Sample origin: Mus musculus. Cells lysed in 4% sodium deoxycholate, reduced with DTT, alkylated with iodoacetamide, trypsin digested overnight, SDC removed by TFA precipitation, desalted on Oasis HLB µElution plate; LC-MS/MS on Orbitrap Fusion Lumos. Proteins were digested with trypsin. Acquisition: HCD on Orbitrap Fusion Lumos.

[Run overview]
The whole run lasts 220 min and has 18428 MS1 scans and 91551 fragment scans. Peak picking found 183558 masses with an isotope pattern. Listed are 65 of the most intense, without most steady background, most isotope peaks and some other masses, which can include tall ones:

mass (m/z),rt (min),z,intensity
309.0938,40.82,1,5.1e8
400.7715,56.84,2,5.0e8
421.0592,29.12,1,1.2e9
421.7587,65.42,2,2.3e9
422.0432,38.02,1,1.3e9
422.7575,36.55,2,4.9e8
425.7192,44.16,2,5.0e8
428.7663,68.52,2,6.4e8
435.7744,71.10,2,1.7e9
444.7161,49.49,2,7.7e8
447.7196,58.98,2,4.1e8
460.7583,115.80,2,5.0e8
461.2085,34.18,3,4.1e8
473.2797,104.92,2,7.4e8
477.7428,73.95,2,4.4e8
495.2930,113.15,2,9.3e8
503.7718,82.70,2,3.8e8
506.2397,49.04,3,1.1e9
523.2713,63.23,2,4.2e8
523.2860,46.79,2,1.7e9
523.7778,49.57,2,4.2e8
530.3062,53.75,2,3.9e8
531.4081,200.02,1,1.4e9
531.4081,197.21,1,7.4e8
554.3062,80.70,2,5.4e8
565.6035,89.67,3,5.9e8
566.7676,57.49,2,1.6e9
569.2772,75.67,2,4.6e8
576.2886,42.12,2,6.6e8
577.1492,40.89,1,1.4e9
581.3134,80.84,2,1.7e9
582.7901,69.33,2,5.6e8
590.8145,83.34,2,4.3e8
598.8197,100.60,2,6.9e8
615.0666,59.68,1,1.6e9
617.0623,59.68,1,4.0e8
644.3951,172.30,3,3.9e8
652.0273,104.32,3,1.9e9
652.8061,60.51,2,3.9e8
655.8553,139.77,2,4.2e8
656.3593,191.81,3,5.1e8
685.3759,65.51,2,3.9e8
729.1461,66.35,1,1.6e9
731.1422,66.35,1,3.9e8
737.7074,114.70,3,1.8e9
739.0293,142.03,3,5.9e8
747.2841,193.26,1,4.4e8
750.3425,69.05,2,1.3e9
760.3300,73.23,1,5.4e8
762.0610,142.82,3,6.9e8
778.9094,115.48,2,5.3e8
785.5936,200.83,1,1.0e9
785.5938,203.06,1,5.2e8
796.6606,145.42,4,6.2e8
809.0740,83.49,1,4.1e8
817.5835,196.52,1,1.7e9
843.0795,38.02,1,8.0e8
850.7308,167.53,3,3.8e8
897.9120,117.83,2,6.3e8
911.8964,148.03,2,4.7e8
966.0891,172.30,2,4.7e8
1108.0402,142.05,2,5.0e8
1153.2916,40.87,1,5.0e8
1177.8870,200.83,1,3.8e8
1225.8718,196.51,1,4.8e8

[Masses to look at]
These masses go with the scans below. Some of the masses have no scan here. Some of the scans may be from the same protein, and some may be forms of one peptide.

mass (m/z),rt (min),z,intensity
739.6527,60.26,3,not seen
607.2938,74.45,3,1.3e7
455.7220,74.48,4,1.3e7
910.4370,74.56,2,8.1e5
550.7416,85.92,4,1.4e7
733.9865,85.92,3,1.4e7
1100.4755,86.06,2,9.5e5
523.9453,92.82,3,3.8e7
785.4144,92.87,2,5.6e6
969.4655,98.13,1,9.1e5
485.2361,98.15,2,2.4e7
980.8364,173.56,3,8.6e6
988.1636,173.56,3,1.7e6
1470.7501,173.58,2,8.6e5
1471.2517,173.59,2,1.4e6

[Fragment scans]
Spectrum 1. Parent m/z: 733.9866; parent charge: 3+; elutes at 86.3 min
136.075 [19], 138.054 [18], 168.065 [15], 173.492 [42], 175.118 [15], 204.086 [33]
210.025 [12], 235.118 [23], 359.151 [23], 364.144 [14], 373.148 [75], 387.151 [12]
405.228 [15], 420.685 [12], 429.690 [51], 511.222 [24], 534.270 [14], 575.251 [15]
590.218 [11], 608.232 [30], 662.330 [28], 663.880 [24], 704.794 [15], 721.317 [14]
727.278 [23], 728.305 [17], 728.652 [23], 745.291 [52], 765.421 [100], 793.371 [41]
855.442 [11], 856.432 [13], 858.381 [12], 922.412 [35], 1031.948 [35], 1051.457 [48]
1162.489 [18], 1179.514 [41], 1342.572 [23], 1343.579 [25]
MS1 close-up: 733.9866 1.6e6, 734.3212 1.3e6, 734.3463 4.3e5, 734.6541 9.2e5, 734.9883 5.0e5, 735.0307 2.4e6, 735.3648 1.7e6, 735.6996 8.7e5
Peak assignments: y1+ +R at 175.118; y3+ +MV at 405.228; y4+ +E at 534.270; y5+ +Q at 662.330; y6+ +M at 793.371; y7+ +E at 922.412; y8+ +E at 1051.457; y9+ +Q at 1179.514; y10+ +Y at 1342.572; y16++ at 1031.948; b2+ +HP at 235.118; b5+ +EED at 608.232; b6+ +H at 745.291; b6++ at 373.148; b7+ +L at 858.381; b7++ at 429.690; b8++ +Y at 511.222; b9++ +Q at 575.251; y9-NH3+ at 1162.489; b5-H2O+ at 590.218; b6-H2O+ at 727.278; b6-H2O++ at 364.144; b7-H2O++ at 420.685; p-NH3+++ at 728.305; internal QEE at 387.151; internal PEEDHL at 721.317; Y immonium at 136.075; y10+ 13C at 1343.579
Putative peptide: HPEEDHLYQEEMQEMVR [high, 99%]

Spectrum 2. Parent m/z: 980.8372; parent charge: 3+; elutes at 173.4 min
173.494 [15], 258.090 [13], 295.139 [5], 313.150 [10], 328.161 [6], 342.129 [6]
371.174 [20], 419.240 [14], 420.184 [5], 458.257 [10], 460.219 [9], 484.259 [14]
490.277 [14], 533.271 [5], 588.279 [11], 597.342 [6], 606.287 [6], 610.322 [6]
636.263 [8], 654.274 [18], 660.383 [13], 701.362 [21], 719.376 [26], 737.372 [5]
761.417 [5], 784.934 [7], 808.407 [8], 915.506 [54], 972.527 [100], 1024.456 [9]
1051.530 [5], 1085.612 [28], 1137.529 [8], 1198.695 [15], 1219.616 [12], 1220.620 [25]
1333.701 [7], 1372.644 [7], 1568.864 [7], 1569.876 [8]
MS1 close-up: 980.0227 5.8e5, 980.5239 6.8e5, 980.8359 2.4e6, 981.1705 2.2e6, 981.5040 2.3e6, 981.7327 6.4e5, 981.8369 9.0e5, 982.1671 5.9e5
Peak assignments: y3+ +PFR at 419.240; y4+ +A at 490.277; y6+ +GI at 660.383; y9+ +PGT at 915.506; y9++ at 458.257; y10+ +G at 972.527; y11+ +I at 1085.612; y12+ +L at 1198.695; y15+ +PC[Carbamidomethyl]I at 1568.864; y15++ at 784.934; b6+ at 606.287; b7+ +L at 719.376; b13+ at 1372.644; b4-H2O+ at 313.150; b5-H2O+ at 460.219; b6-H2O+ at 588.279; b7-H2O+ at 701.362; internal PC[Carbamidomethyl] at 258.090; internal PED at 342.129; internal PC[Carbamidomethyl]I at 371.174; internal PC[Carbamidomethyl]IL at 484.259; internal PC[Carbamidomethyl]ILI at 597.342; internal PEDPSQ at 654.274; y15+ 13C at 1569.876
Putative peptide: SVSGFQLPEDPSQPC[Carbamidomethyl]ILIGPGTGIAPFR [fairly high, 90%]

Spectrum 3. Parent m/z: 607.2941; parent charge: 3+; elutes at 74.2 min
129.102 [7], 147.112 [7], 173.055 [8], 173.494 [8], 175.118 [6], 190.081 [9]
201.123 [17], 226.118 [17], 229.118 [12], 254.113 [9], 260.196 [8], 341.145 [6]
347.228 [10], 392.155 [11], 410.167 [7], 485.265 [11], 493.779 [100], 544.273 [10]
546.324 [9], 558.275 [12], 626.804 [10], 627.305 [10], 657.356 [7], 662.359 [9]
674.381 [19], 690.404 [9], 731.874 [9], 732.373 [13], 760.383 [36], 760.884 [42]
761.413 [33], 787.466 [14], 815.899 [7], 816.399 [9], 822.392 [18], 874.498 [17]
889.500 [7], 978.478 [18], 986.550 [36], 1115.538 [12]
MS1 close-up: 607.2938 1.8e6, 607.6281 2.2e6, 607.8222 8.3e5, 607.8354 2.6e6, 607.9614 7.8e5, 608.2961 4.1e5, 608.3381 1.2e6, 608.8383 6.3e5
Peak assignments: y1+ +R at 175.118; y5+ at 662.359; y6+ +C[Carbamidomethyl] at 822.392; y8+ +GV at 978.478; y9+ +H at 1115.538; y9++ at 558.275; y10++ +H at 626.804; y12++ +PL at 731.874; y13++ +G at 760.383; b2+ +DG at 173.055; y14-NH3++ at 815.899; internal PLHH at 485.265; y10++ 13C at 627.305; y12++ 13C at 732.373; y13++ 13C at 760.884; y14-NH3++ 13C at 816.399
Putative peptide: DGQGPLHHGVC[Carbamidomethyl]STWIR [high, 99%]

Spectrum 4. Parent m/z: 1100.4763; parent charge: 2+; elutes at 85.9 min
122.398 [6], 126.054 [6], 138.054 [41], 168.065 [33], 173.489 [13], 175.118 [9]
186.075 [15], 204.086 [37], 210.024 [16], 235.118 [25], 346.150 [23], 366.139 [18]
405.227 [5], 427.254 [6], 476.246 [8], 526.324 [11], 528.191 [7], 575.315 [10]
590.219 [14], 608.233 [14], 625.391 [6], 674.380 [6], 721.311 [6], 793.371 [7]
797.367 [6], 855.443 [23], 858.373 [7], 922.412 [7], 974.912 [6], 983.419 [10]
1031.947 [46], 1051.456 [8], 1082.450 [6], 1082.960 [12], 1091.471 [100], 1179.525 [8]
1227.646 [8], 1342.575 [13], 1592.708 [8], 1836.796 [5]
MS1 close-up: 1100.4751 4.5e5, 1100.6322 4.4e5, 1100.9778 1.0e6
The same neutral mass as scan 1, in a different charge state and at about the same time. Recurring here: that scan's y1+, y3+, y6+, y7+, y8+, y9+, y10+ and y16++.
Peak assignments: y1+ +R at 175.118; y3+ +MV at 405.227; y6+ +MQE at 793.371; y7+ +E at 922.412; y8+ +E at 1051.456; y9+ +Q at 1179.525; y10+ +Y at 1342.575; y12+ +HL at 1592.708; y14+ +ED at 1836.796; y15++ +E at 983.419; y16++ +P at 1031.947; b2+ +HP at 235.118; b5+ +EED at 608.233; b7+ +HL at 858.373; y15-NH3++ at 974.912; b3-H2O+ at 346.150; b5-H2O+ at 590.219; p-H2O++ at 1091.471; internal PEEDHL at 721.311
Putative peptide: HPEEDHLYQEEMQEMVR [high, 98%]

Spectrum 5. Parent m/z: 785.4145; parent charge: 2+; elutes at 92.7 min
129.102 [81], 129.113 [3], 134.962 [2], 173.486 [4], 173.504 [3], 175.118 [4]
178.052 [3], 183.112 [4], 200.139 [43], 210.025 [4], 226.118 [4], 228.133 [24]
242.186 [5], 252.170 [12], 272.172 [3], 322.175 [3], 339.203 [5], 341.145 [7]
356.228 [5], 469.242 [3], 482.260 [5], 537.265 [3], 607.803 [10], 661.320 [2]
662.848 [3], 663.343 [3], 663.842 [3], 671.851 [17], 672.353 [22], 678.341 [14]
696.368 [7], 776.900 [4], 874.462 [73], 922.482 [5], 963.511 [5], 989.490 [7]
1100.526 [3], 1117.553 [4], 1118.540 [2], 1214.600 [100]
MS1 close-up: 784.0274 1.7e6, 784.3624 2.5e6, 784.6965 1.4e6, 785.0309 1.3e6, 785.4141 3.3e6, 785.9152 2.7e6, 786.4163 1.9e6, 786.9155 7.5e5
Peak assignments: y1+ +R at 175.118; y5+ at 678.341; y7+ +PV at 874.462; y8+ +D at 989.490; y9+ +Q at 1117.553; y10+ +P at 1214.600; y10++ at 607.803; y11++ +K at 671.851; b2+ +NL at 228.133; b3+ +K at 356.228; b6+ +PQD at 696.368; y9-NH3+ at 1100.526; y11-H2O++ at 662.848; y11-NH3++ at 663.343; b3-NH3+ at 339.203; a2+ at 200.139; p-NH3++ at 776.900; internal PQ at 226.118; internal LK at 242.186; internal PQD at 341.145; internal KPQD at 469.242; internal PQDPV at 537.265; R immonium at 129.113; y11-NH3++ 13C at 663.842; y11++ 13C at 672.353
Putative peptide: NLKPQDPVPC[Carbamidomethyl]FVR [high, 99%]

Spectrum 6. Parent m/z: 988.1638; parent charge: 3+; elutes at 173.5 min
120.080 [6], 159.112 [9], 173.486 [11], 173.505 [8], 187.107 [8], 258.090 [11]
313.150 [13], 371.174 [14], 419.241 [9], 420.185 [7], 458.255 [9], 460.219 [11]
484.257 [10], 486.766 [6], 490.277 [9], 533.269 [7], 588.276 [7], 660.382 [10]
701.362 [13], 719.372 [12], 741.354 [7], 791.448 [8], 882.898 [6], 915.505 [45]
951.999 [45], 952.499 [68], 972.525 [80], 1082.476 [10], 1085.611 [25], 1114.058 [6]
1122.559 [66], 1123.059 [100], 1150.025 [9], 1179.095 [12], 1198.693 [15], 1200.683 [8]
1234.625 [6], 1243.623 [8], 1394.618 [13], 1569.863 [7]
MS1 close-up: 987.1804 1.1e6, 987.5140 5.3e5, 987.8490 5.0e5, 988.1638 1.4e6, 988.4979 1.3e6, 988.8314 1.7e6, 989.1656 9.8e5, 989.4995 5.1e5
Peak assignments: y3+ +PFR at 419.241; y4+ +A at 490.277; y6+ +GI at 660.382; y9+ +PGT at 915.505; y9++ at 458.255; y10+ +G at 972.525; y10++ at 486.766; y11+ +I at 1085.611; y12+ +L at 1198.693; y21++ at 1122.559; y22++ +L at 1179.095; b2+ +SV at 187.107; b7+ at 719.372; b10+ +PED[Cation:Na] at 1082.476; b13+ +PSQ at 1394.618; y23-NH3++ at 1234.625; b4-H2O+ at 313.150; b5-H2O+ at 460.219; b6-H2O+ at 588.276; b7-H2O+ at 701.362; a2+ at 159.112; internal PC[Carbamidomethyl] at 258.090; internal PC[Carbamidomethyl]I at 371.174; internal SGFQ at 420.185; internal PC[Carbamidomethyl]IL at 484.257; F immonium at 120.080; y21++ 13C at 1123.059
Putative peptide: SVSGFQLPEDPSQPC[Carbamidomethyl]ILIGPGTGIAPFR with a sodium ion in place of a proton (+21.982 Da); the site is not settled [low, 40%]

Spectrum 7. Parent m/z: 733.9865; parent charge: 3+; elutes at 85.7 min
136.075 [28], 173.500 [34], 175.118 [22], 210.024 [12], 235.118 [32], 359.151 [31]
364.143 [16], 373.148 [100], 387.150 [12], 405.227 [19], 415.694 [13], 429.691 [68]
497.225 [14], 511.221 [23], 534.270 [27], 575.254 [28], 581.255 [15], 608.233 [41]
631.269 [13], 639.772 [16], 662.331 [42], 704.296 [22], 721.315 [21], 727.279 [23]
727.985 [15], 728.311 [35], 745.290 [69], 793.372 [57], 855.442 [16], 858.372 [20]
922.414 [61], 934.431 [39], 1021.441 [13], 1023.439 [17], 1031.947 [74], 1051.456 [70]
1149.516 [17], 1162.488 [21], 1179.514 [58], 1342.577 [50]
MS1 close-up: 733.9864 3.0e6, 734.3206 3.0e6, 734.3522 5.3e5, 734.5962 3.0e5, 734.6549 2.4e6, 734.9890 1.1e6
The same precursor as scan 1. Shared peaks include scan 1's y4+, y5+, y6+, y7+, y8+, y9+, y10+ and y16++.
Peak assignments: y1+ +R at 175.118; y3+ +MV at 405.227; y4+ +E at 534.270; y5+ +Q at 662.331; y6+ +M at 793.372; y7+ +E at 922.414; y8+ +E at 1051.456; y9+ +Q at 1179.514; y10+ +Y at 1342.577; y16++ at 1031.947; b2+ +HP at 235.118; b5+ +EED at 608.233; b6+ +H at 745.290; b6++ at 373.148; b7+ +L at 858.372; b7++ at 429.691; b8+ +Y at 1021.441; b8++ at 511.221; b9++ +Q at 575.254; b10++ +E at 639.772; b11++ +E at 704.296; y9-NH3+ at 1162.488; y9-H2O++ at 581.255; y16-NH3++ at 1023.439; b6-H2O+ at 727.279; b6-H2O++ at 364.143; b10-NH3++ at 631.269; p-H2O+++ at 727.985; p-NH3+++ at 728.311; internal QEE at 387.150; internal PEEDHL at 721.315; Y immonium at 136.075
Putative peptide: HPEEDHLYQEEMQEMVR [high, 99%]

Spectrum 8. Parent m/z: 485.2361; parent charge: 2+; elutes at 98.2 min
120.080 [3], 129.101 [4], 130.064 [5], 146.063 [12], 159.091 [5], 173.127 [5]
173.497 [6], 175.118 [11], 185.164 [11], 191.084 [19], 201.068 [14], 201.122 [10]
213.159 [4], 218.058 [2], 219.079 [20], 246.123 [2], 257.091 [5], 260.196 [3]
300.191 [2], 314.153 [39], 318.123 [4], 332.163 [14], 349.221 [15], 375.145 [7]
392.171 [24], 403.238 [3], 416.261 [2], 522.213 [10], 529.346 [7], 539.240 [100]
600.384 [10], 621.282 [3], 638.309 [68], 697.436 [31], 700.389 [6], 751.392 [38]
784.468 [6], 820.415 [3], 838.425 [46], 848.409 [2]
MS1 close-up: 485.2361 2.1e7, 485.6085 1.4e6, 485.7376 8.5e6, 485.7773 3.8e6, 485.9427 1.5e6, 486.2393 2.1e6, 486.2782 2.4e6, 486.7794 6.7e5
Peak assignments: y1+ +R at 175.118; y3+ +GC[Carbamidomethyl] at 392.171; y4+ +F at 539.240; y5+ +V at 638.309; y6+ +L at 751.392; y7+ +S at 838.425; b2+ +MS at 219.079; b3+ +L at 332.163; y2-NH3+ at 318.123; y3-NH3+ at 375.145; y4-NH3+ at 522.213; y5-NH3+ at 621.282; y7-H2O+ at 820.415; b2-H2O+ at 201.068; b3-H2O+ at 314.153; a2+ at 191.084; internal SL-CO at 173.127; internal LV-CO at 185.164; internal SL at 201.122; internal LV at 213.159; internal GC[Carbamidomethyl] at 218.058; internal SLV at 300.191; F immonium at 120.080
Putative peptide: MSLVFGC[Carbamidomethyl]R [high, 99%]

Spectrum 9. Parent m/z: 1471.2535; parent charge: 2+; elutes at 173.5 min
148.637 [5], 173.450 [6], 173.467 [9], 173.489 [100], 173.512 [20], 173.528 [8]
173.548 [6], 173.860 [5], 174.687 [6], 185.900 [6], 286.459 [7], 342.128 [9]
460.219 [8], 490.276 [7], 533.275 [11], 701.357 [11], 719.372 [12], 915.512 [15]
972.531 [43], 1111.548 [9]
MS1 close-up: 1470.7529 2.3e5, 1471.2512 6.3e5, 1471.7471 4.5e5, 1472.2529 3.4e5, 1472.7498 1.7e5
Peak assignments: y4+ at 490.276; y9+ at 915.512; y10+ +G at 972.531; y21++ at 1111.548; b7+ at 719.372; b5-H2O+ at 460.219; b7-H2O+ at 701.357; internal PED at 342.128
Putative peptide: SVSGFQLPEDPSQPC[Carbamidomethyl]ILIGPGTGIAPFR as its M+1 isotope [low, 60%]

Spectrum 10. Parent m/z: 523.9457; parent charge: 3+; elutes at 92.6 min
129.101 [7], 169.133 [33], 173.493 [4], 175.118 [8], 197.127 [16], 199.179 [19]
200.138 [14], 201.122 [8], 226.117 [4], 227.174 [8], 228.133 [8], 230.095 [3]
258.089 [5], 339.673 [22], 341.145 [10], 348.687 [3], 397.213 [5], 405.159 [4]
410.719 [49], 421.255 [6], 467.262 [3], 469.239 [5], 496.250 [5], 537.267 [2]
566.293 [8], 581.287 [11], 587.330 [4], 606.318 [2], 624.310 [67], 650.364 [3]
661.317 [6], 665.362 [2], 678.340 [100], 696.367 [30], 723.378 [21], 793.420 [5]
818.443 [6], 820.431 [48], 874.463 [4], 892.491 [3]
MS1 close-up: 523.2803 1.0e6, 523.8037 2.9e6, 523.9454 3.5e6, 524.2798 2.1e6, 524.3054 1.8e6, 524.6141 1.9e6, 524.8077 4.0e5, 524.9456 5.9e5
The same neutral mass as scan 5, in a different charge state and at about the same time. The peaks in common include that scan's b2+, b6+, y1+, y5+ and y7+.
Peak assignments: y1+ +R at 175.118; y3+ +FV at 421.255; y4+ +C[Carbamidomethyl] at 581.287; y5+ +P at 678.340; y5++ at 339.673; y7+ +PV at 874.463; b2+ +NL at 228.133; b6+ at 696.367; b6++ at 348.687; b7+ +P at 793.420; b7++ at 397.213; b8+ +V at 892.491; y5-NH3+ at 661.317; a2+ at 200.138; internal PV-CO at 169.133; internal PV at 197.127; internal PQ at 226.117; internal PC[Carbamidomethyl]-CO at 230.095; internal PC[Carbamidomethyl] at 258.089; internal PQD at 341.145; internal PC[Carbamidomethyl]F at 405.159; internal KPQD at 469.239; internal PQDPV at 537.267
Putative peptide: NLKPQDPVPC[Carbamidomethyl]FVR [high, 99%]

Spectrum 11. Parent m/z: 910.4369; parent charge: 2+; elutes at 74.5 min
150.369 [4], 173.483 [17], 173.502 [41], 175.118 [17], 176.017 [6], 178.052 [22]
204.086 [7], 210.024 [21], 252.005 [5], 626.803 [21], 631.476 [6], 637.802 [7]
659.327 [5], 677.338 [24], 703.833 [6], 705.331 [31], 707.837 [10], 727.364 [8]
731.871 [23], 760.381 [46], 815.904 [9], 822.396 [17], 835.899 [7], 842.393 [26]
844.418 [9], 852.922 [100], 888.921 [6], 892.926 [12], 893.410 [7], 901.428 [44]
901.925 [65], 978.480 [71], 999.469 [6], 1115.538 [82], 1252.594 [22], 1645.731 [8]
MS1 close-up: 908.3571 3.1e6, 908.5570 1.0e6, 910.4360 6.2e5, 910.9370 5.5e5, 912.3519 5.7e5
Same neutral mass as scan 3, at another charge and at about the same time. Shared peaks include that scan's y1+, y6+, y8+, y9+, y10++, y12++ and y13++.
Peak assignments: y1+ +R at 175.118; y6+ at 822.396; y8+ +GV at 978.480; y9+ +H at 1115.538; y10+ +H at 1252.594; y10++ at 626.803; y12++ +PL at 731.871; y13++ +G at 760.381; y15++ +GQ at 852.922; b7+ at 705.331; b8+ +H at 842.393; y14-NH3++ at 815.904; a7+ at 677.338; p-H2O++ at 901.428; p-NH3++ at 901.925
Putative peptide: DGQGPLHHGVC[Carbamidomethyl]STWIR [high, 99%]

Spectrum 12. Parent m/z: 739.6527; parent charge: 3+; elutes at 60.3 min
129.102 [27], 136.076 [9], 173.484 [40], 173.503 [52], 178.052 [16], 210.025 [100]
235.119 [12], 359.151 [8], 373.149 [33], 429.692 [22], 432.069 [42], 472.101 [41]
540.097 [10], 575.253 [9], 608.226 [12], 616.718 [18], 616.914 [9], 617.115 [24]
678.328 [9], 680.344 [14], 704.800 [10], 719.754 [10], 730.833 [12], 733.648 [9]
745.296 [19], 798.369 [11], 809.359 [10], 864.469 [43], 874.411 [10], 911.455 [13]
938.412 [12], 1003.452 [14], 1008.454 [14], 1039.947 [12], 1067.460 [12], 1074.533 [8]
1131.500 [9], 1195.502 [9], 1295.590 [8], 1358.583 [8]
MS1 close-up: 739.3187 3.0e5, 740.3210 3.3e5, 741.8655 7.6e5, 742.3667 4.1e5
Peak assignments: y5+ at 678.328; y6+ +M at 809.359; y7+ +E at 938.412; y8+ +E at 1067.460; y9+ +Q at 1195.502; y10+ +Y at 1358.583; y16++ at 1039.947; b2+ +HP at 235.119; b5+ +EED at 608.226; b6+ +H at 745.296; b6++ at 373.149; b7++ +L at 429.692; b9++ +YQ at 575.253; y7-CH4SO+ at 874.411; y8-CH4SO+ at 1003.452; b9-H2O+ at 1131.500; p-NH3+++ at 733.648; Y immonium at 136.076
Putative peptide: HPEEDHLYQEEMQEM[Oxidation]VR as its M+1 isotope [fairly high, 95%]

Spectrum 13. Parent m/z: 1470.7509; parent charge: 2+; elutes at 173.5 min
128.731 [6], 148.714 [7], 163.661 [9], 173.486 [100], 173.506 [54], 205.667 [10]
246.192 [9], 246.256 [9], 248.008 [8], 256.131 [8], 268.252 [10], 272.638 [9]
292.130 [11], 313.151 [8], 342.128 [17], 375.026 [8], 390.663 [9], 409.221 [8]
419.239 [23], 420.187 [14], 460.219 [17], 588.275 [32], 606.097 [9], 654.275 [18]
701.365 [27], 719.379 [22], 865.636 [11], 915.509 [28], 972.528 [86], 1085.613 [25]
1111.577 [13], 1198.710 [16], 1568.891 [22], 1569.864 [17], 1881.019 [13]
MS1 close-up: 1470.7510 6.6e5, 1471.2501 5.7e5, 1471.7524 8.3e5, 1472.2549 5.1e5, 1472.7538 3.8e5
The same neutral mass as scan 2, in a different charge state and at about the same time. Shared peaks include that scan's b7+, y3+, y9+, y10+, y11+, y12+ and y15+.
Peak assignments: y3+ +PFR at 419.239; y9+ at 915.509; y10+ +G at 972.528; y11+ +I at 1085.613; y12+ +L at 1198.710; y15+ +PC[Carbamidomethyl]I at 1568.891; y18+ +PSQ at 1881.019; y21++ +PED at 1111.577; b7+ at 719.379; b3-H2O+ at 256.131; b4-H2O+ at 313.151; b5-H2O+ at 460.219; b6-H2O+ at 588.275; b7-H2O+ at 701.365; internal SGF at 292.130; internal SGFQ at 420.187; internal PEDPSQ at 654.275
Putative peptide: SVSGFQLPEDPSQPC[Carbamidomethyl]ILIGPGTGIAPFR [fairly high, 90%]

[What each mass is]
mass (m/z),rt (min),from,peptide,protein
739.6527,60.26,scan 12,HPEEDHLYQEEMQEM[Oxidation]VR as its M+1 isotope,Nos2
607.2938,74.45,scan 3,DGQGPLHHGVC[Carbamidomethyl]STWIR,Nos2
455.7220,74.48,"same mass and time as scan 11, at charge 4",DGQGPLHHGVC[Carbamidomethyl]STWIR,Nos2
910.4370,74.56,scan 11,DGQGPLHHGVC[Carbamidomethyl]STWIR,Nos2
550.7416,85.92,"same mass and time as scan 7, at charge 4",HPEEDHLYQEEMQEMVR,Nos2
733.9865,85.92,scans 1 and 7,HPEEDHLYQEEMQEMVR,Nos2
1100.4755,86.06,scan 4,HPEEDHLYQEEMQEMVR,Nos2
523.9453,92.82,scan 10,NLKPQDPVPC[Carbamidomethyl]FVR,Nos2
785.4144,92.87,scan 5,NLKPQDPVPC[Carbamidomethyl]FVR,Nos2
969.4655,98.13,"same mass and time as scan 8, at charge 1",MSLVFGC[Carbamidomethyl]R,Nos2
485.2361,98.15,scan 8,MSLVFGC[Carbamidomethyl]R,Nos2
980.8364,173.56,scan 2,SVSGFQLPEDPSQPC[Carbamidomethyl]ILIGPGTGIAPFR,Nos2
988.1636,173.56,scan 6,"SVSGFQLPEDPSQPC[Carbamidomethyl]ILIGPGTGIAPFR and a sodium ion in place of a proton (+21.982 Da), position not fixed by the fragments (only a guess)","Nos2, if the peptide is right"
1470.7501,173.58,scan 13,SVSGFQLPEDPSQPC[Carbamidomethyl]ILIGPGTGIAPFR,Nos2
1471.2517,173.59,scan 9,SVSGFQLPEDPSQPC[Carbamidomethyl]ILIGPGTGIAPFR as its M+1 isotope (uncertain),"Nos2, if the peptide is right"

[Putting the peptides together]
- Scans 1, 2, 3, 4, 5, 7, 8, 10, 11, 12 and 13: 5 peptides of Nitric oxide synthase, inducible (Nos2, P29477). These scans cover residues 928-984 and 1004-1028 of its 1144 residues. Scans 6 and 9 may belong here too.